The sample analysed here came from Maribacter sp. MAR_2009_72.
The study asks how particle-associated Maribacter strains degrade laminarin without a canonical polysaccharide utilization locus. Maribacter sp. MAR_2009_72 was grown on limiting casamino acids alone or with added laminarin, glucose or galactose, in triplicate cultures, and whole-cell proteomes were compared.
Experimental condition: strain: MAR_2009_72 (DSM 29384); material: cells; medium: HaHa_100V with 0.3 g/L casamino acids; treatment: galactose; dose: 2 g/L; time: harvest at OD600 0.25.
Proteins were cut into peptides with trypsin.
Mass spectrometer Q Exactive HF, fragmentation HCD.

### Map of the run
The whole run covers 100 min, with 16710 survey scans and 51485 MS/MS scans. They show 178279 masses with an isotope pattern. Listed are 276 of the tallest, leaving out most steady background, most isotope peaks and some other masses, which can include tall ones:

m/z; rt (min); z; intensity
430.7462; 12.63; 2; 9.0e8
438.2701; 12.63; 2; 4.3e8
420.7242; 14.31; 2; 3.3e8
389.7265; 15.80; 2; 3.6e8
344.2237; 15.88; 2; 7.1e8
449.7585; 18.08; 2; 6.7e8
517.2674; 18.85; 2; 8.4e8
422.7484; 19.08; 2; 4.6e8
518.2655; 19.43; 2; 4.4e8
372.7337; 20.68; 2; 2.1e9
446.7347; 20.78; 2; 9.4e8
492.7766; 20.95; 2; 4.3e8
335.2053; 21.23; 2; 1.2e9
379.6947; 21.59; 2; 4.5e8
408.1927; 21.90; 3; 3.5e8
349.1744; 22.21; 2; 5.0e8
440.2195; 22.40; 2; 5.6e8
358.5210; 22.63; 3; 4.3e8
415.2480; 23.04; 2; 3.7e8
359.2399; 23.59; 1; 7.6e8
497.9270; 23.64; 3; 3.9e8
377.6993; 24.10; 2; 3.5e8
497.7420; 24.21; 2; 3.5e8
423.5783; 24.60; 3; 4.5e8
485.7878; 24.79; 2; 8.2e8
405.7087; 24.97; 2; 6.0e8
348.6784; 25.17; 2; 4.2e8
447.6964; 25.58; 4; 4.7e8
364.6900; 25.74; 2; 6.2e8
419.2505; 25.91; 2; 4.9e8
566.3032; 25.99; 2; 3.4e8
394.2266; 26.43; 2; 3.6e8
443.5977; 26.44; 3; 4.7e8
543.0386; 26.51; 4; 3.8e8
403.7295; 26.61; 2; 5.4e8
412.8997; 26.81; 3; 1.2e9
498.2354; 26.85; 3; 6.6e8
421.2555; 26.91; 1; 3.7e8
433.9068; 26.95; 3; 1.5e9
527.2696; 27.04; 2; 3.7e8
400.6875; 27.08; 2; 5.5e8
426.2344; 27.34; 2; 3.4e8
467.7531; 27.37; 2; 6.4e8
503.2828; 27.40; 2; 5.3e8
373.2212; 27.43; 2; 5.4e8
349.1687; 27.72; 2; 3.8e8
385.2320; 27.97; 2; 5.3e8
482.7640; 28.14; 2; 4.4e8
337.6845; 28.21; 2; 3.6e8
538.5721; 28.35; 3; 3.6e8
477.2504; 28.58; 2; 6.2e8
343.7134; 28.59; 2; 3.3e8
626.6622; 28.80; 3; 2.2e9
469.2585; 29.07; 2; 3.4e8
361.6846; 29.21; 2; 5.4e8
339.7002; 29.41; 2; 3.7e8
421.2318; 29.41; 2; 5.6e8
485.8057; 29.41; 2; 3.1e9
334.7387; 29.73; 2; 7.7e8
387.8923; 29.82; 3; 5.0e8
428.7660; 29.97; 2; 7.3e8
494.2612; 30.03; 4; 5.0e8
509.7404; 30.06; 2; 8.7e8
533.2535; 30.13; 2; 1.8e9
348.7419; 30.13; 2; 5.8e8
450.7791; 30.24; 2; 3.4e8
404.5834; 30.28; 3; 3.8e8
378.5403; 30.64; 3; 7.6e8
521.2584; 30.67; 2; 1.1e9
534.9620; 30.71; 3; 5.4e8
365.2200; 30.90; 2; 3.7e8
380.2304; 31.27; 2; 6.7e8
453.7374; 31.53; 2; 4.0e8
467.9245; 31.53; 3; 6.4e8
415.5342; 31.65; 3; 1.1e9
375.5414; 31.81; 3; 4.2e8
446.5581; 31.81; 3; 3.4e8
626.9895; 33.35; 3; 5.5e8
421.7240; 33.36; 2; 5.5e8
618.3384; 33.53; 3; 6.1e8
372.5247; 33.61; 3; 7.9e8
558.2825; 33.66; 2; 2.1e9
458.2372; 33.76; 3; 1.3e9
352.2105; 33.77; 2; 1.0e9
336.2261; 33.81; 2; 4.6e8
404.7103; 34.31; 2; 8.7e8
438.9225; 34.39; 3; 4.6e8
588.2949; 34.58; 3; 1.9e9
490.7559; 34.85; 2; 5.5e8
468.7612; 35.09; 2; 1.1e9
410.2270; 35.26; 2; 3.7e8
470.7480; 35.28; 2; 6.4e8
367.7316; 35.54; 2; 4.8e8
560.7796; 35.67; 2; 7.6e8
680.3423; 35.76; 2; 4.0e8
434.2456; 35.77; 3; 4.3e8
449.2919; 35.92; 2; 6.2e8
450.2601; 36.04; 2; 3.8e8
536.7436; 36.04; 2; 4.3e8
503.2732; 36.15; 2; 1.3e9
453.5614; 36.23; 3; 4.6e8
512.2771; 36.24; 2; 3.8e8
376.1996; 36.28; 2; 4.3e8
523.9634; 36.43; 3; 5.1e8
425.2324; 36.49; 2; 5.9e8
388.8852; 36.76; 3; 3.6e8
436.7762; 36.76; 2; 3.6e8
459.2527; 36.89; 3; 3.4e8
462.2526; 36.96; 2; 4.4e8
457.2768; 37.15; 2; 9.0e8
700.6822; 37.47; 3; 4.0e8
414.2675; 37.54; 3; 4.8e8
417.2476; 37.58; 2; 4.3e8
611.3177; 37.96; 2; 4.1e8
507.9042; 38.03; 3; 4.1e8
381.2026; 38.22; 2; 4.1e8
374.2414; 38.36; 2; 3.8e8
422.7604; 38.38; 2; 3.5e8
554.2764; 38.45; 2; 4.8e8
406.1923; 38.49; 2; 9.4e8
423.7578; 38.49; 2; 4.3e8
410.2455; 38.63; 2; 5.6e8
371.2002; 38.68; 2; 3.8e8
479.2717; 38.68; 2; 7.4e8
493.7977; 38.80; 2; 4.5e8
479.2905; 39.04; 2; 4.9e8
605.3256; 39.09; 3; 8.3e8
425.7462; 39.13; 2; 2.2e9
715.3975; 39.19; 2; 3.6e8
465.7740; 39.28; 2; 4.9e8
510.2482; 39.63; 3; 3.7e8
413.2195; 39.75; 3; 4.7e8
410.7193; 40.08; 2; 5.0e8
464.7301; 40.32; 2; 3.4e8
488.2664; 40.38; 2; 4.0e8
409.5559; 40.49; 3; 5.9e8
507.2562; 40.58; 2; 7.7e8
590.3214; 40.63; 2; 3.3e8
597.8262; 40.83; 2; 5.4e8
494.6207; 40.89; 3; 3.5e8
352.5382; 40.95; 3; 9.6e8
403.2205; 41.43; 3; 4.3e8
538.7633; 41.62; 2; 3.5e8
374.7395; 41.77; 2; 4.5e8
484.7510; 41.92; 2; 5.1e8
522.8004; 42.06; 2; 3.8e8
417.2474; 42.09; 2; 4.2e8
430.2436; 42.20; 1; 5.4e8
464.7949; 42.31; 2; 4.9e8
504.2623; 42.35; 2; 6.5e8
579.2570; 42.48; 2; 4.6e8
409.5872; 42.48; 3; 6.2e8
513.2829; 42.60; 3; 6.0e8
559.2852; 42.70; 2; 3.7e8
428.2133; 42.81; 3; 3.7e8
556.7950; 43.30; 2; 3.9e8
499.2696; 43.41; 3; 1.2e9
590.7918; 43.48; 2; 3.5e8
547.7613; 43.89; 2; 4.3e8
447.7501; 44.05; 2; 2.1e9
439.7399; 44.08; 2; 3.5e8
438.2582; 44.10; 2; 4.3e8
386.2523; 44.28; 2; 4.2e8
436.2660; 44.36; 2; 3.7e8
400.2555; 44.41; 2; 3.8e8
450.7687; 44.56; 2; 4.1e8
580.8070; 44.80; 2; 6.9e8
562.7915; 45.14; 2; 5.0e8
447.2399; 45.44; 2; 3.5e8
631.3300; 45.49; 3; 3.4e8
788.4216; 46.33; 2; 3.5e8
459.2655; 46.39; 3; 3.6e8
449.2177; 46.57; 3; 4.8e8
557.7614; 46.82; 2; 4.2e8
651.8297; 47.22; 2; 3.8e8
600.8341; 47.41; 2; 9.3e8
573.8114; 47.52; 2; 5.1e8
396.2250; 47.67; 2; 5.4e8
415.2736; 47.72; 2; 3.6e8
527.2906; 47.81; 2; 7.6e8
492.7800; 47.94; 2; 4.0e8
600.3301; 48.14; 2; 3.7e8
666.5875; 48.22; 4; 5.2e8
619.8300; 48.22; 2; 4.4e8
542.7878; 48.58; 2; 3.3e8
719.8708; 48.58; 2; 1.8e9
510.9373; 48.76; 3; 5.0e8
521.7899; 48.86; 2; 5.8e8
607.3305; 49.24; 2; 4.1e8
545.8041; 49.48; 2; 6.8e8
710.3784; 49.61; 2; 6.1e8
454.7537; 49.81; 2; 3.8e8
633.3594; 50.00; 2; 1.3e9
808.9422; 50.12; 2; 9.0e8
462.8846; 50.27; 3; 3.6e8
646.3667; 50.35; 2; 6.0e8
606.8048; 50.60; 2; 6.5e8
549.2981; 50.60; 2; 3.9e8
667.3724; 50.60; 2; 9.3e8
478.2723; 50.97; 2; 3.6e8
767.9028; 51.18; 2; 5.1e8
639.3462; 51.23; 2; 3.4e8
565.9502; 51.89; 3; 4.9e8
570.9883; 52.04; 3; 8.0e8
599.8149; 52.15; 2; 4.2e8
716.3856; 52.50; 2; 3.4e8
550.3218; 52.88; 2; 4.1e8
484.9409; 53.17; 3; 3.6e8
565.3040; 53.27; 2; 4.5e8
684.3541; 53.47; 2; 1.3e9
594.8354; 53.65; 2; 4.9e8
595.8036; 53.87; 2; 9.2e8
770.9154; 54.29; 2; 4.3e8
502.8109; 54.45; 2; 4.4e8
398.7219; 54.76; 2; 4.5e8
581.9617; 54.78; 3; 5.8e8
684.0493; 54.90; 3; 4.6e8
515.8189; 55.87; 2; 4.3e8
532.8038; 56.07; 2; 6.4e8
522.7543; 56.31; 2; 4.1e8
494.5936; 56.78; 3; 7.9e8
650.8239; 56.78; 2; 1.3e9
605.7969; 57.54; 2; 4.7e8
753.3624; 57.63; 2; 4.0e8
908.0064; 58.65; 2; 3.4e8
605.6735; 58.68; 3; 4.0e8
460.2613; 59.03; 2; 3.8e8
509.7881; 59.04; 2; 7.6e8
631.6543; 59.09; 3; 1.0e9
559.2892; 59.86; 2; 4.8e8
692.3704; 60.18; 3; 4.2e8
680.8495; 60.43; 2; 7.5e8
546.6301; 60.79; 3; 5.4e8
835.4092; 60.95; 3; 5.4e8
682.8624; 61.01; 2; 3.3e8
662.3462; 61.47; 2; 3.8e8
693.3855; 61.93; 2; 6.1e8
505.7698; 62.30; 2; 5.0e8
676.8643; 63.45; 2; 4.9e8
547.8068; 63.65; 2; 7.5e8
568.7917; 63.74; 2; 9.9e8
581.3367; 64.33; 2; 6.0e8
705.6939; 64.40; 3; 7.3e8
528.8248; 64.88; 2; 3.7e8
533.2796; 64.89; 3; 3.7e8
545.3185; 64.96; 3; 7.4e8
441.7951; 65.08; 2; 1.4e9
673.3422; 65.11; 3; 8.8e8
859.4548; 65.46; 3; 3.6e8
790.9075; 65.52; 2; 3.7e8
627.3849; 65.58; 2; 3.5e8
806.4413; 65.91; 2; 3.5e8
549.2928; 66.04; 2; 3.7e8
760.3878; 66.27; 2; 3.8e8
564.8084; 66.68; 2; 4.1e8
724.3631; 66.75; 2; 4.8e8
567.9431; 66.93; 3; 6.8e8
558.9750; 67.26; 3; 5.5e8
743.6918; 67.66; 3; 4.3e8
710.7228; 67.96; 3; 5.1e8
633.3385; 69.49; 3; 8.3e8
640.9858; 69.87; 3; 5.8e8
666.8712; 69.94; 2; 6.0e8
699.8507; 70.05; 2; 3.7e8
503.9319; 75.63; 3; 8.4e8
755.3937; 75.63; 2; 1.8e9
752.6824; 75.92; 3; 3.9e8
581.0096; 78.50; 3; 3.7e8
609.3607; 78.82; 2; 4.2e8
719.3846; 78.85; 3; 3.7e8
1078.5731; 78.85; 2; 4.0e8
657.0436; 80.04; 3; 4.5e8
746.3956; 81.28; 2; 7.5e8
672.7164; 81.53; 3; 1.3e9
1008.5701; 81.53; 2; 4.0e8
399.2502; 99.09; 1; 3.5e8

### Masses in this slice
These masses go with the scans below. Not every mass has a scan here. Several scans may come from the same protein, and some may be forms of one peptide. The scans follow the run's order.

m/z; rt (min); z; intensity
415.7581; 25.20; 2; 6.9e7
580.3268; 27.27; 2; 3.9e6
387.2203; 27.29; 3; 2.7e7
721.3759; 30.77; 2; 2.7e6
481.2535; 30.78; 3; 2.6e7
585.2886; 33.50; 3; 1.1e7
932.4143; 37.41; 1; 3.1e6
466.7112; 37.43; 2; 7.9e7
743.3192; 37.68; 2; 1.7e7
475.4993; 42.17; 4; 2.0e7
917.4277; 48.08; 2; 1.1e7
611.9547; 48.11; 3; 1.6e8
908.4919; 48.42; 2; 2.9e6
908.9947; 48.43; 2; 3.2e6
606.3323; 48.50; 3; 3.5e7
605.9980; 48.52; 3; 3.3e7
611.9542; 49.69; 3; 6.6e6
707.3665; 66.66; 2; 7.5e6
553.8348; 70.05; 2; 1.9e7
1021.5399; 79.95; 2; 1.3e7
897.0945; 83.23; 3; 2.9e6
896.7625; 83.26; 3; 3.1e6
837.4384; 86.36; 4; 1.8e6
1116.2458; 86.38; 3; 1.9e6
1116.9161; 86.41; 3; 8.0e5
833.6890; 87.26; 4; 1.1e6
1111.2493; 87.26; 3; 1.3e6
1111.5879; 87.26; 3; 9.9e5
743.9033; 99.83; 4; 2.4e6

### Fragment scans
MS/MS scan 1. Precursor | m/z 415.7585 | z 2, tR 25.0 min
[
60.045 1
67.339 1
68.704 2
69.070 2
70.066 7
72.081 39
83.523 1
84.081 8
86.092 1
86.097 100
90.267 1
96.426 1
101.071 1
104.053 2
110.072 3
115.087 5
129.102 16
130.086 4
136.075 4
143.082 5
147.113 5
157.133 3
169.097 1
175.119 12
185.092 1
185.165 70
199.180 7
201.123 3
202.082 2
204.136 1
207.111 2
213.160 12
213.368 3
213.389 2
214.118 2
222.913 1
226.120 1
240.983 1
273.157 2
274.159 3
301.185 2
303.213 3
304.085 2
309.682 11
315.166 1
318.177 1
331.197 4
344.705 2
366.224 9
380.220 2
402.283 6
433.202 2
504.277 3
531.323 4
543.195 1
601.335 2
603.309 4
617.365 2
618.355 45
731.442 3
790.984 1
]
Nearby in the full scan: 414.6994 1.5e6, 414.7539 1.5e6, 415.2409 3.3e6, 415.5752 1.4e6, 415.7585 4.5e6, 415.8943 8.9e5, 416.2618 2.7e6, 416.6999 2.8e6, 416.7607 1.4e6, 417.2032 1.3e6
Interpreted peaks: no assignments
Suggested sequence: no confident match

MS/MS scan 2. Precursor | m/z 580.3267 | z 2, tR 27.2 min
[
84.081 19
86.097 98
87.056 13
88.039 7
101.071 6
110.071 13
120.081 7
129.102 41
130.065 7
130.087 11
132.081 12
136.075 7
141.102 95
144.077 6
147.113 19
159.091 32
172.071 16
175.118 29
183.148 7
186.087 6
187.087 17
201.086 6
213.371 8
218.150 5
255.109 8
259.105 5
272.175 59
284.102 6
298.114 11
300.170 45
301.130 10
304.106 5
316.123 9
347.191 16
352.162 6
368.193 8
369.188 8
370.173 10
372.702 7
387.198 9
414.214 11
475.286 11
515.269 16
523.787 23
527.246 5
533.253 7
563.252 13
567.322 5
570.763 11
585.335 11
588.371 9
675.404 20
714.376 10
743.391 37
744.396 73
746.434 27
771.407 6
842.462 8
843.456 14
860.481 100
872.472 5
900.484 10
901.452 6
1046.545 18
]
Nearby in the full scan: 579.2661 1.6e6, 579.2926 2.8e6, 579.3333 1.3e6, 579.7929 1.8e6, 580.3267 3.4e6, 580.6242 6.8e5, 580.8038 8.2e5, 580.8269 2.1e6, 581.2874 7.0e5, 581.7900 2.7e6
Interpreted peaks: 84.081: Imm-K-NH3, 86.097: Imm-L/I, 87.056: Imm-N, 129.102: y1-H2O, 130.087: y1-NH3, 147.113: y1, 159.091: Imm-W, 186.087: internal-NA, 201.086: internal-AE, 272.175: a2, 300.170: b2, 301.130: internal-WN, 347.191: y3, 414.214: b3, 475.286: y4, 515.269: y9-NH3(2+), 523.787: y9(2+), 588.371: y5, 675.404: y6, 746.434: y7, 842.462: y8-H2O, 843.456: y8-NH3, 860.481: y8
Suggested sequence: IWNASLKAEK
Reliability: very strong

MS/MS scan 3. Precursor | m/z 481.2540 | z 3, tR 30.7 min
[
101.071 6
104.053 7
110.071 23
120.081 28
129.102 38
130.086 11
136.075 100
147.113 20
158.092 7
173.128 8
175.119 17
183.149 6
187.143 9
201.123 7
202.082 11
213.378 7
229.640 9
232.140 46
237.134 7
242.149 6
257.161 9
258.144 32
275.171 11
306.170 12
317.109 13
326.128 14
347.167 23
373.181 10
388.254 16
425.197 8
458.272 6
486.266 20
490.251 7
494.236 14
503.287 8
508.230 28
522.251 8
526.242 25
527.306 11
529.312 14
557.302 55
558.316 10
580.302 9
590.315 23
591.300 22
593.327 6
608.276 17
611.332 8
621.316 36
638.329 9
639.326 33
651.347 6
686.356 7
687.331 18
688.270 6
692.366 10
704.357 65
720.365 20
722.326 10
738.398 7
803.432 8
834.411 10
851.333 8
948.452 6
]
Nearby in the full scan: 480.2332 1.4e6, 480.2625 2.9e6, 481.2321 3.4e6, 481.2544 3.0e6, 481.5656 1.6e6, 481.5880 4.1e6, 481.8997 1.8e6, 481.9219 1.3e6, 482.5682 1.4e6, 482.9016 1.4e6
Interpreted peaks: 101.071: Imm-Q, 104.053: Imm-M, 110.071: Imm-H, 129.102: y1-H2O, 130.086: y1-NH3, 147.113: y1, 257.161: y2-H2O, 258.144: y2-NH3, 275.171: y2, 317.109: internal-NSD, 326.128: b3, 388.254: y3, 425.197: b4, 503.287: y4, 508.230: b5-H2O, 526.242: b5, 590.315: y5, 611.332: a6, 621.316: b6-H2O, 639.326: b6, 687.331: y6-NH3, 704.357: y6, 738.398: b7, 803.432: y7
Suggested sequence: MGHVTIVNSDLQK
Reliability: very strong
Probable co-eluting peptide: SREIAYNNFDGR, 3+, precursor 481.23. Ions: 175.119: y1, 232.140: y2, 347.167: y3, 373.181: b3, 486.266: b4, 494.236: y4, 557.302: b5, 608.276: y5, 720.365: b6, 722.326: y6, 834.411: b7, 948.452: b8

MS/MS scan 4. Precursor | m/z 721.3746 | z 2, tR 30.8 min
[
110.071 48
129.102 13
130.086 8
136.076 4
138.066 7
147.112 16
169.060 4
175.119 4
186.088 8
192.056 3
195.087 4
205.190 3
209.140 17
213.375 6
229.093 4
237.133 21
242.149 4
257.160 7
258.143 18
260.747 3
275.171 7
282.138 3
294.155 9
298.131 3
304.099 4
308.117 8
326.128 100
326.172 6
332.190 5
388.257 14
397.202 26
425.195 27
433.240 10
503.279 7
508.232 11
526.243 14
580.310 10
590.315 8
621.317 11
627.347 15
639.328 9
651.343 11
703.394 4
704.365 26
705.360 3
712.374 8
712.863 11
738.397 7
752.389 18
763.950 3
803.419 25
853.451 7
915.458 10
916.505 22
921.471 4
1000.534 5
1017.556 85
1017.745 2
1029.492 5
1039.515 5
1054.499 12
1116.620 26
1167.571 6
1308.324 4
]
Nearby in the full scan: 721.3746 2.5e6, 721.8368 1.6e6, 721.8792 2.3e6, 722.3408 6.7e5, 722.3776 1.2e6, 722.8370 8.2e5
Same neutral mass as scan 3, in a different charge state and at about the same time. Recurring here: scan 3's b7, y1, y2, y3, y4, y5, y6 and y7.
Interpreted peaks: 110.071: Imm-H, 129.102: y1-H2O, 130.086: y1-NH3, 147.112: y1, 195.087: internal-GH, 209.140: internal-HV-CO, 237.133: internal-HV, 242.149: internal-LQ, 257.160: y2-H2O, 258.143: y2-NH3, 275.171: y2, 294.155: internal-GHV, 298.131: a3, 308.117: b3-H2O, 326.128: b3, 388.257: y3, 397.202: a4, 425.195: b4, 503.279: y4, 508.232: b5-H2O, 526.243: b5, 590.315: y5, 621.317: b6-H2O, 627.347: y11(2+), 639.328: b6, 704.365: y6, 712.374: precursor-H2O(2+), 712.863: precursor-NH3(2+), 738.397: b7, 803.419: y7, 916.505: y8, 921.471: b9-H2O, 1000.534: y9-NH3, 1017.556: y9, 1054.499: b10, 1116.620: y10, 1167.571: b11
Suggested sequence: MGHVTIVNSDLQK
Reliability: very strong
Probable co-eluting peptide: ANNNNYTAFTNAK, 2+, precursor 721.84. Ions: 186.088: b2, 332.190: y3, 433.240: y4, 580.310: y5, 651.343: y6, 752.389: y7, 915.458: y8, 1029.492: y9

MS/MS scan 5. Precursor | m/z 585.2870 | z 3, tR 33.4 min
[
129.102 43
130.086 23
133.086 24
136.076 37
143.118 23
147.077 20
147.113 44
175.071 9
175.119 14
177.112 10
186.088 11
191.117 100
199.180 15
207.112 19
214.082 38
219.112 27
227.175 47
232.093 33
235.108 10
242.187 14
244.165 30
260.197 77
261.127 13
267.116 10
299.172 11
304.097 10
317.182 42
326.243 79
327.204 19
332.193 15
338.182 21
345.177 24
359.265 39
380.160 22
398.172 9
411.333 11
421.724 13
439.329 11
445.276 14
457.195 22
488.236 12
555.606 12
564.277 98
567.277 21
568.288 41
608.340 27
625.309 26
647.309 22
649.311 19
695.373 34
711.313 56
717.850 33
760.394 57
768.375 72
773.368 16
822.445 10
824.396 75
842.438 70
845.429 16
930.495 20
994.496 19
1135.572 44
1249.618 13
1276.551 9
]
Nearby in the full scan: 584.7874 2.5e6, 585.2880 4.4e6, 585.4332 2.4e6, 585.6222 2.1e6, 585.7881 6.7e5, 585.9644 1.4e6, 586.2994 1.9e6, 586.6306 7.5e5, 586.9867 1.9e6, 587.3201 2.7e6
Interpreted peaks: 129.102: y1-H2O, 130.086: y1-NH3, 136.076: Imm-Y, 147.113: y1, 191.117: a2, 219.112: b2, 242.187: y2-H2O, 260.197: y2, 568.288: y9(2+), 625.309: y10(2+), 717.850: y12(2+), 768.375: y13(2+), 822.445: y6, 1135.572: y9, 1249.618: y10
Suggested sequence: AFTGQNPSEYRNELK
Reliability: very strong
Protein: AraC-type DNA-binding protein (SAMN05192545_0541, A0ABY0U2Y7, Maribacter dokdonensis)

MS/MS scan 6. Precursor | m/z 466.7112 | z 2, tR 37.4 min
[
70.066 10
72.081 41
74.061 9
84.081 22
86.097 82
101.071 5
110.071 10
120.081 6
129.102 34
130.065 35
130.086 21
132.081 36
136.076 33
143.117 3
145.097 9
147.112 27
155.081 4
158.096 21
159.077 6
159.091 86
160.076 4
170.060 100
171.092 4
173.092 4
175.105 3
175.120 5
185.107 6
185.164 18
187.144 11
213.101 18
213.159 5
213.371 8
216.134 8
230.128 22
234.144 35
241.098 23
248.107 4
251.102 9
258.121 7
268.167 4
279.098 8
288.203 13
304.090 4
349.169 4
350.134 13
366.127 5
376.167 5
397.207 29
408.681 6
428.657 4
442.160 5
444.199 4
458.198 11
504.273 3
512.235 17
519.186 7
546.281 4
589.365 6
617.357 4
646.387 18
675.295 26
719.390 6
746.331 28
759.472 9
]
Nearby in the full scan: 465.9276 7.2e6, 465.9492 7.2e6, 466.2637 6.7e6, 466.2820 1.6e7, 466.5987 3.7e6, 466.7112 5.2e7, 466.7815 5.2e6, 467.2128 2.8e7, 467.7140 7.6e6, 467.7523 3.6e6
Interpreted peaks: 84.081: Imm-K-NH3, 129.102: y1-H2O, 130.086: y1-NH3, 136.076: Imm-Y, 147.112: y1, 159.091: Imm-W, 216.134: y2-H2O, 230.128: a2, 234.144: y2, 248.107: y4-NH3(2+), 258.121: b2, 350.134: internal-AYD, 366.127: internal-DYS, 397.207: y3, 442.160: internal-YDY, 458.198: precursor-NH3(2+), 512.235: y4, 675.295: y5, 746.331: y6
Suggested sequence: WAYDYSK
Reliability: very strong
Protein: Cytochrome c oxidase subunit 1 (SAMN05192540_1749, A0A1H4MUY8, Maribacter dokdonensis)

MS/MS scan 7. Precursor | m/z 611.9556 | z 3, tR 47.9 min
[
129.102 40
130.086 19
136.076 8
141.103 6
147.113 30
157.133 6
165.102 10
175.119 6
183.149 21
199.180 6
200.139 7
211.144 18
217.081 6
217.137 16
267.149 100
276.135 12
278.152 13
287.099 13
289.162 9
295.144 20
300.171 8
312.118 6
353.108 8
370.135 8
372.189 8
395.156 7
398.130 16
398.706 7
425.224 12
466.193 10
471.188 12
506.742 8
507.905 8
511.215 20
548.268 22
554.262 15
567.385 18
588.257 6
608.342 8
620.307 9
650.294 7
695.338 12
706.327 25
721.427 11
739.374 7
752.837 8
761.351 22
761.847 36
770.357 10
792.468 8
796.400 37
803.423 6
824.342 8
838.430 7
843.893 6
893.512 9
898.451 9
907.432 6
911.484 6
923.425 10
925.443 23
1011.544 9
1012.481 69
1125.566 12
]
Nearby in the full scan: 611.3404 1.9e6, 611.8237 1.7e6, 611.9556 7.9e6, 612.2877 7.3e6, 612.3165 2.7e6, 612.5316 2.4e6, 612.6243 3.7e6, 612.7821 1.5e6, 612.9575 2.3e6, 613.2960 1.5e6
Interpreted peaks: 129.102: y1-H2O, 130.086: y1-NH3, 147.113: y1, 217.081: internal-SE, 267.149: a2, 276.135: internal-FQ, 278.152: y2, 287.099: internal-GDN, 295.144: b2, 372.189: internal-EGGK, 398.706: y7(2+), 425.224: y3, 506.742: y9(2+), 554.262: y4, 620.307: y11(2+), 706.327: y13(2+), 739.374: y6, 761.351: y14-H2O(2+), 761.847: y14-NH3(2+), 770.357: y14(2+), 796.400: y7, 843.893: y15(2+), 907.432: y8-H2O, 925.443: y8, 1012.481: y9, 1125.566: y10
Suggested sequence: FFQGDNLSEGGKEFMK
Reliability: very strong

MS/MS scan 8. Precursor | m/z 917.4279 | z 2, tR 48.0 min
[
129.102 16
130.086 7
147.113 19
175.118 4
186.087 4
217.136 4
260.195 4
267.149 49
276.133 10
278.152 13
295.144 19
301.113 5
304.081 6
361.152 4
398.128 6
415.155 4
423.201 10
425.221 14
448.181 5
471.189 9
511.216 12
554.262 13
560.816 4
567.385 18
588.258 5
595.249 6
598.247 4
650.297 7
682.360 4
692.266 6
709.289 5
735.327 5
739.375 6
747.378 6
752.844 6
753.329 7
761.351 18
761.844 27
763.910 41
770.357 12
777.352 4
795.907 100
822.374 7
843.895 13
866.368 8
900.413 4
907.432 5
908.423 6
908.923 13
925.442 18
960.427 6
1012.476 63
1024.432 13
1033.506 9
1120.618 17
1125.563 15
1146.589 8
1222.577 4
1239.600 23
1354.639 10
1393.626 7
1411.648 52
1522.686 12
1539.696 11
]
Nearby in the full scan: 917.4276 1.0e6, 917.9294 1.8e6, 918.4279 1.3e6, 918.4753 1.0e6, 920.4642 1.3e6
The same neutral mass as scan 7, in a different charge state and at about the same time. Recurring here: scan 7's y3, y4, y6, y8, y9, y10, y14(2+) and y15(2+).
Interpreted peaks: 129.102: y1-H2O, 130.086: y1-NH3, 147.113: y1, 186.087: internal-QG, 267.149: a2, 276.133: internal-FQ, 278.152: y2, 295.144: b2, 301.113: internal-QGD, 415.155: internal-QGDN, 423.201: b3, 425.221: y3, 448.181: internal-FQGD, 554.262: y4, 595.249: b5, 682.360: y5, 692.266: b6-NH3, 709.289: b6, 739.375: y6, 761.351: y14-H2O(2+), 761.844: y14-NH3(2+), 770.357: y14(2+), 822.374: b7, 843.895: y15(2+), 907.432: y8-H2O, 908.423: precursor-H2O(2+), 908.923: precursor-NH3(2+), 925.442: y8, 1012.476: y9, 1125.563: y10, 1222.577: y11-NH3, 1239.600: y11, 1354.639: y12, 1393.626: y13-H2O, 1411.648: y13, 1522.686: y14-NH3, 1539.696: y14
Suggested sequence: FFQGDNLSEGGKEFMK
Reliability: very strong

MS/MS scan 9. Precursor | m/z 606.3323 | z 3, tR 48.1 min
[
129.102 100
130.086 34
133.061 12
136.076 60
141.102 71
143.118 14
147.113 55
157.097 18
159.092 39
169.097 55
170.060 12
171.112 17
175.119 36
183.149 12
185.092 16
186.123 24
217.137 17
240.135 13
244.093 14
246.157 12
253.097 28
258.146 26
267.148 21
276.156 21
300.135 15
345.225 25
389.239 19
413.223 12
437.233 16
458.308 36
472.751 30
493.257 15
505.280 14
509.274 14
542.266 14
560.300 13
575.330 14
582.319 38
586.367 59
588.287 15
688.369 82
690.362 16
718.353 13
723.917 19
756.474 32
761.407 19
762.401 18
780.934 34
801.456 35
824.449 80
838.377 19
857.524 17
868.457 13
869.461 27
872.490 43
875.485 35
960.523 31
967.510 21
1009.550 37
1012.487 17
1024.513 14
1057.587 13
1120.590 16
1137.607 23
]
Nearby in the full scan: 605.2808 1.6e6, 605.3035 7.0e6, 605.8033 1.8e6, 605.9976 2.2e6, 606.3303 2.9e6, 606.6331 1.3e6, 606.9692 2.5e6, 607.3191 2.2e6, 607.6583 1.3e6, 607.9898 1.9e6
Interpreted peaks: 129.102: y1-H2O, 130.086: y1-NH3, 141.102: a2, 147.113: y1, 157.097: internal-PS-CO, 169.097: b2, 185.092: internal-PS, 258.146: y2-H2O, 276.156: y2, 300.135: internal-PAM, 389.239: y3, 413.223: internal-LPAM, 472.751: b10(2+), 505.280: y9(2+), 509.274: internal-PSGGPL, 542.266: internal-PAMLE, 560.300: y10-H2O(2+), 575.330: internal-PLVQH, 582.319: y17(3+), 688.369: y6, 723.917: y13(2+), 762.401: b16-NH3(2+), 780.934: y15(2+), 801.456: y7, 824.449: y16(2+), 872.490: y8, 1009.550: y9, 1120.590: y10-NH3, 1137.607: y10
Suggested sequence: APSGGPLVQHALPAMLEK with an M+1 precursor
Reliability: very strong
Protein: Dihydroorotase (V1I91_05915, A0ABU7IRM6, Maribacter cobaltidurans)

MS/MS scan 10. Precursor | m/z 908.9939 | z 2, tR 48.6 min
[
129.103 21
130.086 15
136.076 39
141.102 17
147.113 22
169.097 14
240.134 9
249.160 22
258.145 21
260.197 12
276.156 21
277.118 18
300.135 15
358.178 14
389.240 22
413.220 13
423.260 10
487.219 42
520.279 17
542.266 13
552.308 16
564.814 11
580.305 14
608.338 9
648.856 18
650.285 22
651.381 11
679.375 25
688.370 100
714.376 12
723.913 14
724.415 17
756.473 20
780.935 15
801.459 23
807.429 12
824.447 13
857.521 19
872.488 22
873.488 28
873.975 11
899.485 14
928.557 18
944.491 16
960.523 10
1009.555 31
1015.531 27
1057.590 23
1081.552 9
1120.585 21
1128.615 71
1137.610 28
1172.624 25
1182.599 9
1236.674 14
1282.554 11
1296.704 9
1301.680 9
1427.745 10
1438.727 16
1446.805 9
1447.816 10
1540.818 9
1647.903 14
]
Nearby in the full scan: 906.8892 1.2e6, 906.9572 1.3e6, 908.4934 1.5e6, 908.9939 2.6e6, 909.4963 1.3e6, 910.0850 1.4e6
Interpreted peaks: 129.103: y1-H2O, 130.086: y1-NH3, 141.102: a2, 147.113: y1, 169.097: b2, 258.145: y2-H2O, 276.156: y2, 300.135: internal-PAM, 389.240: y3, 413.220: internal-LPAM, 520.279: y4, 542.266: internal-PAMLE, 564.814: b12(2+), 580.305: b7, 648.856: b14(2+), 651.381: a8, 679.375: b8, 688.370: y6, 714.376: b15(2+), 723.913: y13(2+), 724.415: y13(2+) 13C, 780.935: y15(2+), 801.459: y7, 807.429: b9, 824.447: y16(2+), 872.488: y8, 873.488: y8 13C, 899.485: precursor-H2O(2+), 944.491: b10, 1009.555: y9, 1015.531: b11, 1120.585: y10-NH3, 1128.615: b12, 1137.610: y10, 1236.674: y11, 1296.704: b14, 1427.745: b15, 1446.805: y13, 1447.816: y13 13C, 1540.818: b16, 1647.903: y16
Suggested sequence: APSGGPLVQHALPAMLEK with an M+1 precursor
Reliability: very strong
Protein: Dihydroorotase (V1I91_05915, A0ABU7IRM6, Maribacter cobaltidurans)

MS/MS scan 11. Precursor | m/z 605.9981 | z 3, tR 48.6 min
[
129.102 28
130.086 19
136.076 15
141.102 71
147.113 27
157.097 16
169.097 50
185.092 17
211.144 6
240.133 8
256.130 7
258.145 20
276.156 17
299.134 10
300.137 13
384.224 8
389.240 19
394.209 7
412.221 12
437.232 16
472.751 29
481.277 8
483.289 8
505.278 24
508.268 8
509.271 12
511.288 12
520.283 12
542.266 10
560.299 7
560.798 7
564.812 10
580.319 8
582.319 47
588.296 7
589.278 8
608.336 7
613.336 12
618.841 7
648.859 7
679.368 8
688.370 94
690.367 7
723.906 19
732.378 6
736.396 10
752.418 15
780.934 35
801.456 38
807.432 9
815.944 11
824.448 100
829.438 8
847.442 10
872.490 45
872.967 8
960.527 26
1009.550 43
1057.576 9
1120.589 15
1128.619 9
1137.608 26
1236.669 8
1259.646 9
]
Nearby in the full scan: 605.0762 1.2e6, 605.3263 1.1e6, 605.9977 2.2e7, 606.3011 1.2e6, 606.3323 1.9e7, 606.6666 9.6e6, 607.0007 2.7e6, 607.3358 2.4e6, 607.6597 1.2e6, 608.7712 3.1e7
Interpreted peaks: 129.102: y1-H2O, 130.086: y1-NH3, 141.102: a2, 147.113: y1, 157.097: internal-PS-CO, 169.097: b2, 185.092: internal-PS, 211.144: internal-PL, 256.130: b3, 258.145: y2-H2O, 276.156: y2, 299.134: internal-PSGG, 300.137: internal-PAM, 389.240: y3, 472.751: b10(2+), 505.278: y9(2+), 508.268: b11(2+), 509.271: internal-PSGGPL, 520.283: y4, 542.266: internal-PAMLE, 560.299: y10-H2O(2+), 560.798: y10-NH3(2+), 564.812: b12(2+), 580.319: b7, 582.319: y17(3+), 613.336: b13(2+), 618.841: y11(2+), 648.859: b14(2+), 679.368: b8, 688.370: y6, 723.906: y13(2+), 752.418: y14(2+), 780.934: y15(2+), 801.456: y7, 807.432: b9, 815.944: y16-NH3(2+), 824.448: y16(2+), 872.490: y8, 872.967: y17(2+), 1009.550: y9, 1120.589: y10-NH3, 1128.619: b12, 1137.608: y10, 1236.669: y11
Suggested sequence: APSGGPLVQHALPAMLEK
Reliability: very strong
Protein: Dihydroorotase (V1I91_05915, A0ABU7IRM6, Maribacter cobaltidurans)

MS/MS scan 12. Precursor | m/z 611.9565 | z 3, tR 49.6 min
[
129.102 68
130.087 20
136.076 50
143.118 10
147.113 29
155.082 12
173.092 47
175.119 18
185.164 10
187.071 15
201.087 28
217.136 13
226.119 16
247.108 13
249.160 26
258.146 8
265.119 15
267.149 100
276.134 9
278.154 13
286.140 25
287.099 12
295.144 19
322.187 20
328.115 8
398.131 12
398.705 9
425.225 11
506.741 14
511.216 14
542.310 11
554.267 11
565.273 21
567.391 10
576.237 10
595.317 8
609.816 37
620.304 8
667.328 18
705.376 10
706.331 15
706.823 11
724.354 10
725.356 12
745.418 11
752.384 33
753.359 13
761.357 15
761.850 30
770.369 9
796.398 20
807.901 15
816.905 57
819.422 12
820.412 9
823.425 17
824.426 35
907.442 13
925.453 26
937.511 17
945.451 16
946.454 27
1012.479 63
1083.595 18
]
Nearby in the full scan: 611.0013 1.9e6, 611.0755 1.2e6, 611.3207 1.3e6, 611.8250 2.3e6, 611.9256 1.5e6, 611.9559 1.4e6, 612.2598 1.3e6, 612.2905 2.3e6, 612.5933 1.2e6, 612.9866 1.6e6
Same precursor as scan 7, but 2 min later. Recurring here: scan 7's y7, y7(2+), y8, y9, y9(2+), y11(2+), y13(2+) and y14(2+).
Interpreted peaks: 129.102: y1-H2O, 130.087: y1-NH3, 147.113: y1, 267.149: a2, 278.154: y2, 287.099: internal-GDN, 295.144: b2, 398.705: y7(2+), 425.225: y3, 506.741: y9(2+), 554.267: y4, 620.304: y11(2+), 706.331: y13(2+), 761.357: y14-H2O(2+), 761.850: y14-NH3(2+), 770.369: y14(2+), 796.398: y7, 907.442: y8-H2O, 925.453: y8, 1012.479: y9
Suggested sequence: FFQGDNLSEGGKEFMK
Reliability: very strong

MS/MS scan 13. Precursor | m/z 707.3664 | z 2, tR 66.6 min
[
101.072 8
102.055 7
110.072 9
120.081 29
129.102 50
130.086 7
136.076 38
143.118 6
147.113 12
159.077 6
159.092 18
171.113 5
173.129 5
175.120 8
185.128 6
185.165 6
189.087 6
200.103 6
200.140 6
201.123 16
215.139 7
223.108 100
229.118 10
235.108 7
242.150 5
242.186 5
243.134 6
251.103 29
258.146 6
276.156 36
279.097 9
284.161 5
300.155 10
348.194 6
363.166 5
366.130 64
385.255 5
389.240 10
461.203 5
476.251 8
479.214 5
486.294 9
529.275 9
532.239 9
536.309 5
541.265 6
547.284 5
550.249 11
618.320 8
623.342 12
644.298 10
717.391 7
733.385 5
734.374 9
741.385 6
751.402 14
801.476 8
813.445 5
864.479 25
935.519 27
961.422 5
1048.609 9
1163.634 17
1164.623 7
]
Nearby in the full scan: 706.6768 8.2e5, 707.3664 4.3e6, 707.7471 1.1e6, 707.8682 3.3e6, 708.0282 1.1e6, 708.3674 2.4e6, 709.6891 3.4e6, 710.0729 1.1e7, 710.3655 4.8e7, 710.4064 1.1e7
Interpreted peaks: 101.072: Imm-Q, 120.081: Imm-F, 136.076: Imm-Y, 185.128: internal-LA, 201.123: internal-DL-CO, 223.108: a2, 229.118: internal-DL, 235.108: internal-SF, 242.150: internal-IQ, 242.186: internal-IK, 251.103: b2, 258.146: y2-H2O, 276.156: y2, 279.097: internal-YD, 300.155: internal-DLA, 348.194: internal-SFI, 363.166: internal-QSF, 366.130: b3, 389.240: y3, 461.203: b4-H2O, 476.251: internal-IQSF, 479.214: b4, 532.239: b5-H2O, 536.309: y4, 550.249: b5, 623.342: y5, 733.385: y6-H2O, 734.374: y6-NH3, 751.402: y6, 864.479: y7, 935.519: y8, 1048.609: y9, 1163.634: y10
Suggested sequence: SYDLAIQSFIKD[Methyl]
Reliability: moderate
Close rivals: SYDLAIQSFIK[Methyl]D [very weak]

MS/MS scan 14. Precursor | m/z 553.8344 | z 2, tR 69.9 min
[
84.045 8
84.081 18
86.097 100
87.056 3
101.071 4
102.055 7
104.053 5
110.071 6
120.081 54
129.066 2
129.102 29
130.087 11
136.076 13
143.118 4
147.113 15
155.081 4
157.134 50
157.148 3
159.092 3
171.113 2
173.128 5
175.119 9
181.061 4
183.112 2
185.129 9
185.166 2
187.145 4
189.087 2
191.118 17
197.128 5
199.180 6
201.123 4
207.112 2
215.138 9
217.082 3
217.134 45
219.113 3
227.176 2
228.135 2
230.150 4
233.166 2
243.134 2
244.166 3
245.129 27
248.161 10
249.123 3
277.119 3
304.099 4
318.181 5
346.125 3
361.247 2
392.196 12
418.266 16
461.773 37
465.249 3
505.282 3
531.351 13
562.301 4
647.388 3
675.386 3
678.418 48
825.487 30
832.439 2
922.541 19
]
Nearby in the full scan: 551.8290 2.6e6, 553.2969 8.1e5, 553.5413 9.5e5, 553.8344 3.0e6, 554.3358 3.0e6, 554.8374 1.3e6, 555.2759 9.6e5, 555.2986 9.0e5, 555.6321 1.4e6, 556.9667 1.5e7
Interpreted peaks: 84.081: Imm-K-NH3, 86.097: Imm-L/I, 120.081: Imm-F, 129.102: y1-H2O, 130.087: y1-NH3, 143.118: internal-IG-CO, 147.113: y1, 157.134: a2, 171.113: internal-IG, 185.129: b2, 187.145: internal-LT-CO, 197.128: internal-LT-H2O, 215.138: internal-LT, 217.134: internal-PF-CO, 230.150: y2-H2O, 245.129: internal-PF, 248.161: y2, 318.181: internal-FIG, 361.247: y3, 392.196: internal-PFF, 418.266: y4, 461.773: y8(2+), 465.249: internal-FFIG, 505.282: internal-IPFF, 531.351: y5, 562.301: internal-PFFIG, 675.386: internal-PFFIGL, 678.418: y6, 825.487: y7, 922.541: y8
Suggested sequence: AIPFFIGLTK
Reliability: very strong

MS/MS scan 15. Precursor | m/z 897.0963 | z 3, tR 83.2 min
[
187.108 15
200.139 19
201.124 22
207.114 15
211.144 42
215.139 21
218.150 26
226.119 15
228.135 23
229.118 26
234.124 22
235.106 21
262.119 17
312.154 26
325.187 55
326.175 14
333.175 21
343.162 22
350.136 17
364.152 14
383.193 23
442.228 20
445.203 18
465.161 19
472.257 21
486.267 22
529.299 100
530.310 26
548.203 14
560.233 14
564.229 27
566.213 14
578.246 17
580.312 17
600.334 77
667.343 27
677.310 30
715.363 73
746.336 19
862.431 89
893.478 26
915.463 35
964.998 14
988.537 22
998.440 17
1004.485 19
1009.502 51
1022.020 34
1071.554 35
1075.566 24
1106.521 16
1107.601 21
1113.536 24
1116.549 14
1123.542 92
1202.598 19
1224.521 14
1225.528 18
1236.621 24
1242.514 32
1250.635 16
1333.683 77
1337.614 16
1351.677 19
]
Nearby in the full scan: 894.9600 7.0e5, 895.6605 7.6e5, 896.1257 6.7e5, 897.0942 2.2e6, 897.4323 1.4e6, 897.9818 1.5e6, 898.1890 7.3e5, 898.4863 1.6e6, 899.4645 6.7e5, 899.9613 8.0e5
Interpreted peaks: 187.108: internal-VS, 200.139: y2-H2O, 201.124: a2, 207.114: internal-FS-CO, 211.144: internal-LP, 218.150: y2, 228.135: internal-IN, 229.118: b2, 234.124: internal-NF-CO, 235.106: internal-FS, 262.119: internal-NF, 312.154: internal-PVD, 325.187: internal-PIN, 333.175: y3, 350.136: internal-DFS, 364.152: internal-SFE, 383.193: internal-DAPV, 465.161: internal-DFSD, 472.257: internal-PINF, 529.299: y5, 560.233: b5-H2O, 578.246: b5, 600.334: y6, 667.343: y12(2+), 677.310: b6, 715.363: y7, 746.336: b7-H2O, 862.431: y8, 1009.502: y9, 1106.521: y10-NH3, 1113.536: y20(2+), 1123.542: y10, 1236.621: y11, 1242.514: b11, 1333.683: y12
Suggested sequence: IDFSDVSFESDLPINFFDAPVDAK with an M+1 precursor
Reliability: very strong

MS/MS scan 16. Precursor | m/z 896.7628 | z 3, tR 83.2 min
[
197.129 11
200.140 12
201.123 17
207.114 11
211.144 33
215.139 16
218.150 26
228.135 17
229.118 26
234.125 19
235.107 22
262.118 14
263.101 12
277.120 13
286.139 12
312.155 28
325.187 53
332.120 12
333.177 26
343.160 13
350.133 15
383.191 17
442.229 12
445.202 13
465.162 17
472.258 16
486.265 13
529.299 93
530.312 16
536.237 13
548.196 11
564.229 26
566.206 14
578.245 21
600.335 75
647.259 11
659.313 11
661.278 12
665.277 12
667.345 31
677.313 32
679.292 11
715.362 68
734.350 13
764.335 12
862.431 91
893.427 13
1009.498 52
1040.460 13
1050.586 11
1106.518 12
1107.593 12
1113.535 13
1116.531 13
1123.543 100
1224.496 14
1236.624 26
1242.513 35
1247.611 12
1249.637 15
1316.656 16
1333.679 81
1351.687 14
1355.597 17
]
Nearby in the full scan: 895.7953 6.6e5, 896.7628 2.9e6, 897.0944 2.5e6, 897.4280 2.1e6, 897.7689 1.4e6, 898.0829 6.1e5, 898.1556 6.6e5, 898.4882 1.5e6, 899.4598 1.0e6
Interpreted peaks: 197.129: internal-PV, 200.140: y2-H2O, 201.123: a2, 207.114: internal-FS-CO, 211.144: internal-LP, 218.150: y2, 228.135: internal-IN, 229.118: b2, 234.125: internal-NF-CO, 235.107: internal-FS, 262.118: internal-NF, 263.101: internal-DF, 277.120: internal-FE, 286.139: internal-VDA, 312.155: internal-PVD, 325.187: internal-PIN, 333.177: y3, 350.133: internal-DFS, 383.191: internal-DAPV, 465.162: internal-DFSD, 472.258: internal-PINF, 529.299: y5, 578.245: b5, 600.335: y6, 667.345: y12(2+), 677.313: b6, 715.362: y7, 734.350: internal-PINFFD, 862.431: y8, 1009.498: y9, 1040.460: b9, 1106.518: y10-NH3, 1113.535: y20(2+), 1123.543: y10, 1224.496: b11-H2O, 1236.624: y11, 1242.513: b11, 1316.656: y12-NH3, 1333.679: y12, 1355.597: b12
Suggested sequence: IDFSDVSFESDLPINFFDAPVDAK
Reliability: very strong

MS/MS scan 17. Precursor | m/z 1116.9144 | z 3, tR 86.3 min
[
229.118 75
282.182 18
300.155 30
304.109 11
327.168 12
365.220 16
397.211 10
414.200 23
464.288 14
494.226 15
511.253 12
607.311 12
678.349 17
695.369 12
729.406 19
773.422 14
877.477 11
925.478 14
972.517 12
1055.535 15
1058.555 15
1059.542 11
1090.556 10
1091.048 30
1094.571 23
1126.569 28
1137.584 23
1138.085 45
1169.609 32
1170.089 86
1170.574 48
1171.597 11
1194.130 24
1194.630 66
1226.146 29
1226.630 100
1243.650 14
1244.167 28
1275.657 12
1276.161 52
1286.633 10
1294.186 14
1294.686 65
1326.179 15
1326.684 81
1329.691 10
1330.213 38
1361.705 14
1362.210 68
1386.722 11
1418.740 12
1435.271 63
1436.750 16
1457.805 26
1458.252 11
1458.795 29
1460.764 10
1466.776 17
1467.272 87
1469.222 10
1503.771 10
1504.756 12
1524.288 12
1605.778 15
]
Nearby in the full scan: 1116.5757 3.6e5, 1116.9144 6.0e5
Interpreted peaks: 229.118: b2, 282.182: internal-PLA, 300.155: b3, 414.200: b4, 494.226: b5-NH3, 511.253: b5, 607.311: b6-NH3, 678.349: b7-NH3, 695.369: b7, 729.406: y12(2+), 773.422: y6, 877.477: b9-H2O, 972.517: y16-H2O(2+), 1058.555: y18-CH4SO(2+), 1090.556: y18(2+), 1091.048: y18(2+) 13C, 1194.130: y21-CH4SO(2+), 1194.630: y21-CH4SO(2+) 13C, 1226.146: y21(2+), 1275.657: y22(2+), 1276.161: y22(2+) 13C, 1294.186: y23-CH4SO(2+), 1294.686: y23-CH4SO(2+) 13C, 1326.179: y23(2+), 1326.684: y11-H2O, 1361.705: y24(2+), 1362.210: y24(2+) 13C, 1457.805: y12, 1458.252: y26-NH3(2+), 1466.776: y26(2+), 1467.272: y26(2+) 13C
Suggested sequence: DIANPLATVLSAAM[Oxidation]LFEDLELVTEAEEIRR with an M+3 precursor
Reliability: strong

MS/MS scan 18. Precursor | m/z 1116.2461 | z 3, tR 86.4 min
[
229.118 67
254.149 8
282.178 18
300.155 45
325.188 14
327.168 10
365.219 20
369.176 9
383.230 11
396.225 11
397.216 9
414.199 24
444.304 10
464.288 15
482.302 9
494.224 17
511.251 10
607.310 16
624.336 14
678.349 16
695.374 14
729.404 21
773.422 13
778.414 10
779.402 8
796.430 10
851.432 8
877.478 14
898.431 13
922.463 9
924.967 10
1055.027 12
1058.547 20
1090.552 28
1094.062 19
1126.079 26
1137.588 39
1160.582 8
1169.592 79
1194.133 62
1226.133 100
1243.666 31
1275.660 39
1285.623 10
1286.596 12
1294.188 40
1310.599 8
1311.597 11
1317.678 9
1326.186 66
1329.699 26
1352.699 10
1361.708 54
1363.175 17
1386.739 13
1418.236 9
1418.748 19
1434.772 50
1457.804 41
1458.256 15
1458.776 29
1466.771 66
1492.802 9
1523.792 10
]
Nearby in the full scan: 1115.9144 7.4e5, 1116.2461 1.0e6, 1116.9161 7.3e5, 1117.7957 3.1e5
Interpreted peaks: 229.118: b2, 300.155: b3, 325.188: internal-NPL, 383.230: internal-PLAT, 396.225: internal-IANP, 414.199: b4, 444.304: y3, 482.302: internal-PLATV, 494.224: b5-NH3, 511.251: b5, 607.310: b6-NH3, 624.336: b6, 678.349: b7-NH3, 695.374: b7, 729.404: y12(2+), 773.422: y6, 778.414: b8-H2O, 779.402: b8-NH3, 796.430: b8, 851.432: y14(2+), 877.478: b9-H2O, 924.967: y15(2+), 1055.027: y17(2+), 1058.547: y18-CH4SO(2+), 1090.552: y18(2+), 1094.062: y19-CH4SO(2+), 1126.079: y19(2+), 1137.588: y20-CH4SO(2+), 1160.582: y20-H2O(2+), 1169.592: y20(2+), 1194.133: y21-CH4SO(2+), 1226.133: y21(2+), 1243.666: y22-CH4SO(2+), 1275.660: y22(2+), 1294.188: y23-CH4SO(2+), 1317.678: y23-NH3(2+), 1326.186: y23(2+), 1329.699: y24-CH4SO(2+), 1352.699: y24-H2O(2+), 1361.708: y24(2+), 1418.236: y25(2+), 1418.748: y25(2+) 13C, 1434.772: y26-CH4SO(2+), 1457.804: y12, 1458.256: y26-NH3(2+), 1466.771: y26(2+), 1523.792: y27(2+)
Suggested sequence: DIANPLATVLSAAM[Oxidation]LFEDLELVTEAEEIRR with an M+1 precursor
Reliability: very strong

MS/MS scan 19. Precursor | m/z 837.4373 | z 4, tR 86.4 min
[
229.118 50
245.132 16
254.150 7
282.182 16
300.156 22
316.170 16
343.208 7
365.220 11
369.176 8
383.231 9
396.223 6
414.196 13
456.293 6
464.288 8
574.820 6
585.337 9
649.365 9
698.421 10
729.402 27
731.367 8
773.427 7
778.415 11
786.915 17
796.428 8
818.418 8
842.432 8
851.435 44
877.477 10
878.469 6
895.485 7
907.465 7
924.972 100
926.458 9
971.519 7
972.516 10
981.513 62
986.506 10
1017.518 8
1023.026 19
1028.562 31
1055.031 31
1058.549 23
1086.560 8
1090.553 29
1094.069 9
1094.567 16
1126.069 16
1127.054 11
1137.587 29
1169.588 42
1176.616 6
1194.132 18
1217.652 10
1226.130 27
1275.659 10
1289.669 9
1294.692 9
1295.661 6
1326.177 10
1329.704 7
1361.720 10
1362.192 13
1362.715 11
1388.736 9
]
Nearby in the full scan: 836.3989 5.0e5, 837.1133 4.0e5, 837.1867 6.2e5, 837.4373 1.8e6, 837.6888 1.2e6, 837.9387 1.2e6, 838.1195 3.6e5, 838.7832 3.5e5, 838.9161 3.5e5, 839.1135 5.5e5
Interpreted peaks: 229.118: b2, 282.182: internal-PLA, 300.156: b3, 383.231: internal-PLAT, 396.223: internal-IANP, 414.196: b4, 729.402: y12(2+), 773.427: y6, 778.415: b8-H2O, 786.915: y13(2+), 796.428: b8, 842.432: y14-H2O(2+), 851.435: y14(2+), 877.477: b9-H2O, 878.469: b9-NH3, 895.485: b9, 924.972: y15(2+), 972.516: y16-H2O(2+), 981.513: y16(2+), 1023.026: y17-CH4SO(2+), 1055.031: y17(2+), 1058.549: y18-CH4SO(2+), 1090.553: y18(2+), 1094.069: y19-CH4SO(2+), 1094.567: y19-CH4SO(2+) 13C, 1126.069: y19(2+), 1137.587: y20-CH4SO(2+), 1169.588: y20(2+), 1194.132: y21-CH4SO(2+), 1226.130: y21(2+), 1275.659: y22(2+), 1326.177: y23(2+)
Suggested sequence: DIANPLATVLSAAM[Oxidation]LFEDLELVTEAEEIRR with an M+1 precursor
Reliability: very strong

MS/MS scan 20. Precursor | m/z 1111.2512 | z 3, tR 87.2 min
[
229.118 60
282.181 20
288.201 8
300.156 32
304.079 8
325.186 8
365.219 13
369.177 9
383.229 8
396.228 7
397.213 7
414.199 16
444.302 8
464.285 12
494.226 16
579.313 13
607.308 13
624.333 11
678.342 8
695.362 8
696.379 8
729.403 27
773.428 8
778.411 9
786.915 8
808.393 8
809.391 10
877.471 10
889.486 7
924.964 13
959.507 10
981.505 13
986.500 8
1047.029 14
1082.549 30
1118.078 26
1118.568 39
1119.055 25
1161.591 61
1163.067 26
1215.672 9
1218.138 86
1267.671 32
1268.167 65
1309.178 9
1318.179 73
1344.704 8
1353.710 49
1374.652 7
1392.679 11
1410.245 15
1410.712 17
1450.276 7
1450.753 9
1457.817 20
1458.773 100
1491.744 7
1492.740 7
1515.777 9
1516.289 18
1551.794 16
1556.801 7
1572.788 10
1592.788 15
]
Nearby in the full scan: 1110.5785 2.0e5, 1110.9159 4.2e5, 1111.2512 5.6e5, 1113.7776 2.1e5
Interpreted peaks: 229.118: b2, 282.181: internal-PLA, 300.156: b3, 325.186: internal-NPL, 383.229: internal-PLAT, 414.199: b4, 444.302: y3, 494.226: b5-NH3, 607.308: b6-NH3, 624.333: b6, 678.342: b7-NH3, 695.362: b7, 729.403: y12(2+), 773.428: y6, 778.411: b8-H2O, 786.915: y13(2+), 877.471: b9-H2O, 924.964: y15(2+), 981.505: y16(2+), 986.500: y8-NH3, 1047.029: y17(2+), 1082.549: y18(2+), 1118.078: y19(2+), 1161.591: y20(2+), 1215.672: y10, 1218.138: y21(2+), 1267.671: y22(2+), 1268.167: y22(2+) 13C, 1309.178: y23-H2O(2+), 1318.179: y23(2+), 1344.704: y11, 1353.710: y24(2+), 1410.245: y25(2+), 1450.276: y26-NH3(2+), 1457.817: y12, 1458.773: y26(2+), 1515.777: y27(2+), 1516.289: y27(2+) 13C
Suggested sequence: DIANPLATVLSAAMLFEDLELVTEAEEIRR with an M+2 precursor
Reliability: very strong

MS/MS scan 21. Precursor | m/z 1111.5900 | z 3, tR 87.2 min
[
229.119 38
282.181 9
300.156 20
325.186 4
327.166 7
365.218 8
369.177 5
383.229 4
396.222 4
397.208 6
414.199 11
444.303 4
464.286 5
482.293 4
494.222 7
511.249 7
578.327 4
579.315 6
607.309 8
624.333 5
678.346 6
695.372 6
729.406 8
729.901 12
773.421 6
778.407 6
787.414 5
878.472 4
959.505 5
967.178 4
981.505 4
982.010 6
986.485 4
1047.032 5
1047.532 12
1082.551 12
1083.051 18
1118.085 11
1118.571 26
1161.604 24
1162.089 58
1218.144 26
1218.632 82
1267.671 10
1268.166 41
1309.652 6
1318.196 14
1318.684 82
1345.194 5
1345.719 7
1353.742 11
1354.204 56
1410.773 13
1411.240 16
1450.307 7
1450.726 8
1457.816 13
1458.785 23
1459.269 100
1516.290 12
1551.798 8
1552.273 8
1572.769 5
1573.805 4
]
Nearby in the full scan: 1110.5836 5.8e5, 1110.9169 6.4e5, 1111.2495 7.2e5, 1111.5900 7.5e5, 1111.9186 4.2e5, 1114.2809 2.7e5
Interpreted peaks: 229.119: b2, 282.181: internal-PLA, 300.156: b3, 325.186: internal-NPL, 383.229: internal-PLAT, 396.222: internal-IANP, 414.199: b4, 444.303: y3, 494.222: b5-NH3, 511.249: b5, 607.309: b6-NH3, 624.333: b6, 678.346: b7-NH3, 695.372: b7, 729.406: y12(2+), 773.421: y6, 778.407: b8-H2O, 878.472: b9-NH3, 981.505: y16(2+), 982.010: y16(2+) 13C, 986.485: y8-NH3, 1047.032: y17(2+), 1047.532: y17(2+) 13C, 1082.551: y18(2+), 1083.051: y18(2+) 13C, 1118.085: y19(2+), 1161.604: y20(2+), 1218.144: y21(2+), 1267.671: y22(2+), 1268.166: y22(2+) 13C, 1309.652: y23-NH3(2+), 1318.196: y23(2+), 1345.194: y24-NH3(2+), 1457.816: y12, 1458.785: y26(2+)
Suggested sequence: DIANPLATVLSAAMLFEDLELVTEAEEIRR with an M+3 precursor
Reliability: very strong

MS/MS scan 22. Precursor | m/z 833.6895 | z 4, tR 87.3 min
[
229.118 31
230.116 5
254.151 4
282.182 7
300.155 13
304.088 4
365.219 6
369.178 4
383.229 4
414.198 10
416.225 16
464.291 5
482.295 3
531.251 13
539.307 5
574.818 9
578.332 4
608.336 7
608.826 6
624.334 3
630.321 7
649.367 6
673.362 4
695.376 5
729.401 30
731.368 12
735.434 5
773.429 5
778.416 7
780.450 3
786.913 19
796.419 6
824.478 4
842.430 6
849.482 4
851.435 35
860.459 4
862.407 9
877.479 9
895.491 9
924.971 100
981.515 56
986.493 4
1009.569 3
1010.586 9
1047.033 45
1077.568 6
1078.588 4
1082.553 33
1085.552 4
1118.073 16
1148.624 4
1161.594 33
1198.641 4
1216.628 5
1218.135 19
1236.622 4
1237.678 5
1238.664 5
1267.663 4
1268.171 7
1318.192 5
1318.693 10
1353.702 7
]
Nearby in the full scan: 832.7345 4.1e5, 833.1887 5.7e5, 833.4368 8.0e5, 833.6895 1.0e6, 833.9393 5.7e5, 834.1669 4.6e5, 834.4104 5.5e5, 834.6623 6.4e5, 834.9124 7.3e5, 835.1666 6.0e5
Interpreted peaks: 229.118: b2, 230.116: internal-SAA, 282.182: internal-PLA, 300.155: b3, 383.229: internal-PLAT, 414.198: b4, 482.295: internal-PLATV, 608.336: y10(2+), 624.334: b6, 695.376: b7, 729.401: y12(2+), 773.429: y6, 778.416: b8-H2O, 786.913: y13(2+), 796.419: b8, 842.430: y14-H2O(2+), 851.435: y14(2+), 877.479: b9-H2O, 895.491: b9, 924.971: y15(2+), 981.515: y16(2+), 986.493: y8-NH3, 1047.033: y17(2+), 1078.588: b11-NH3, 1082.553: y18(2+), 1085.552: y9-NH3, 1118.073: y19(2+), 1148.624: b12-H2O, 1161.594: y20(2+), 1198.641: y10-NH3, 1218.135: y21(2+), 1237.678: b13, 1267.663: y22(2+), 1268.171: y22(2+) 13C, 1318.192: y23(2+), 1318.693: y23(2+) 13C, 1353.702: y24(2+)
Suggested sequence: DIANPLATVLSAAMLFEDLELVTEAEEIRR with an M+2 precursor
Reliability: very strong

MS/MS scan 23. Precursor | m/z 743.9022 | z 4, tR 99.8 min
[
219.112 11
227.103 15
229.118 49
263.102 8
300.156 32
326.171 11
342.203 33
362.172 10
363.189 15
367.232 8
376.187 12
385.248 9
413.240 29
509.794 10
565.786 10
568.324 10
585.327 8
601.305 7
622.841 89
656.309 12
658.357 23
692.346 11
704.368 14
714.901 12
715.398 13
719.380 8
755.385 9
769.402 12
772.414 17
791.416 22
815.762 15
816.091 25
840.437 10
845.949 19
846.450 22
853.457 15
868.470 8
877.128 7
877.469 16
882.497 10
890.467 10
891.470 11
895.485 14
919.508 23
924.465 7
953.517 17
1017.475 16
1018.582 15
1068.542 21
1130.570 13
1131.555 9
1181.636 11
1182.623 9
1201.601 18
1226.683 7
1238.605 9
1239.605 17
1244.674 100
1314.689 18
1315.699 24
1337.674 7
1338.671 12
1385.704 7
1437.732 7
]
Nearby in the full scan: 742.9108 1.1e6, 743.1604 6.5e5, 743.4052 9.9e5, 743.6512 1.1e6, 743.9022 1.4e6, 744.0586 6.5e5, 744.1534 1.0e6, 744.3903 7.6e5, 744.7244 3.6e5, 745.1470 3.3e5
Interpreted peaks: 227.103: internal-PE, 229.118: b2, 263.102: internal-FD, 300.156: internal-DLA, 326.171: internal-PEV, 342.203: b3, 362.172: internal-VFD, 363.189: y3, 376.187: internal-FDL, 385.248: a4, 413.240: b4, 509.794: y9(2+), 622.841: y11(2+), 658.357: y12(2+), 692.346: y6, 714.901: y13(2+), 715.398: y13(2+) 13C, 772.414: y14(2+), 791.416: y7, 815.762: y22(3+), 816.091: y22(3+) 13C, 845.949: y15(2+), 846.450: y15(2+) 13C, 853.457: y23(3+), 877.128: y24(3+), 877.469: y24(3+) 13C, 895.485: y16(2+), 919.508: y8, 1018.582: y9, 1068.542: b10, 1181.636: b11, 1244.674: y11, 1315.699: y12
Suggested sequence: LDLALGFSHNIVFDLAPEVKVETVSEK with an M+2 precursor
Reliability: very strong

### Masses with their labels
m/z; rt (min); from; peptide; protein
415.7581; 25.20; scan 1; unknown; -
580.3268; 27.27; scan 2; IWNASLKAEK; -
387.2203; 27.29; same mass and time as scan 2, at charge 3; IWNASLKAEK; -
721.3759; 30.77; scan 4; MGHVTIVNSDLQK; -
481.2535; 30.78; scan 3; MGHVTIVNSDLQK; -
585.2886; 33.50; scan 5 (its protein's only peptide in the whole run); AFTGQNPSEYRNELK; AraC-type DNA-binding protein (A0ABY0U2Y7) (rests on one peptide)
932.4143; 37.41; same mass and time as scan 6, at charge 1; WAYDYSK; Cytochrome c oxidase subunit 1 (A0A1H4MUY8)
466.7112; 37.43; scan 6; WAYDYSK; Cytochrome c oxidase subunit 1 (A0A1H4MUY8)
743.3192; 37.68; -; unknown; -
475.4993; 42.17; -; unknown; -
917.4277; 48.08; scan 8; FFQGDNLSEGGKEFMK; -
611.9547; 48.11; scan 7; FFQGDNLSEGGKEFMK; -
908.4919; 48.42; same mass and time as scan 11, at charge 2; APSGGPLVQHALPAMLEK; Dihydroorotase (A0ABU7IRM6)
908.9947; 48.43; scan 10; APSGGPLVQHALPAMLEK with an M+1 precursor; Dihydroorotase (A0ABU7IRM6)
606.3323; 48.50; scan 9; APSGGPLVQHALPAMLEK with an M+1 precursor; Dihydroorotase (A0ABU7IRM6)
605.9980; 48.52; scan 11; APSGGPLVQHALPAMLEK; Dihydroorotase (A0ABU7IRM6)
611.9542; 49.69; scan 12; FFQGDNLSEGGKEFMK; -
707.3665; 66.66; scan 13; SYDLAIQSFIKD[Methyl] (site uncertain); -
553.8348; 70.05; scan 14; AIPFFIGLTK; -
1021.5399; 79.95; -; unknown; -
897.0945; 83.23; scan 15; IDFSDVSFESDLPINFFDAPVDAK with an M+1 precursor; -
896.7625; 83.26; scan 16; IDFSDVSFESDLPINFFDAPVDAK; -
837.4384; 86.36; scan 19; DIANPLATVLSAAM[Oxidation]LFEDLELVTEAEEIRR with an M+1 precursor; -
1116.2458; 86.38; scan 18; DIANPLATVLSAAM[Oxidation]LFEDLELVTEAEEIRR with an M+1 precursor; -
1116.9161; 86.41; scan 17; DIANPLATVLSAAM[Oxidation]LFEDLELVTEAEEIRR with an M+3 precursor; -
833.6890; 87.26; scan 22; DIANPLATVLSAAMLFEDLELVTEAEEIRR with an M+2 precursor; -
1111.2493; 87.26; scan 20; DIANPLATVLSAAMLFEDLELVTEAEEIRR with an M+2 precursor; -
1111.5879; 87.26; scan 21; DIANPLATVLSAAMLFEDLELVTEAEEIRR with an M+3 precursor; -
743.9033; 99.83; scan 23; LDLALGFSHNIVFDLAPEVKVETVSEK with an M+2 precursor; -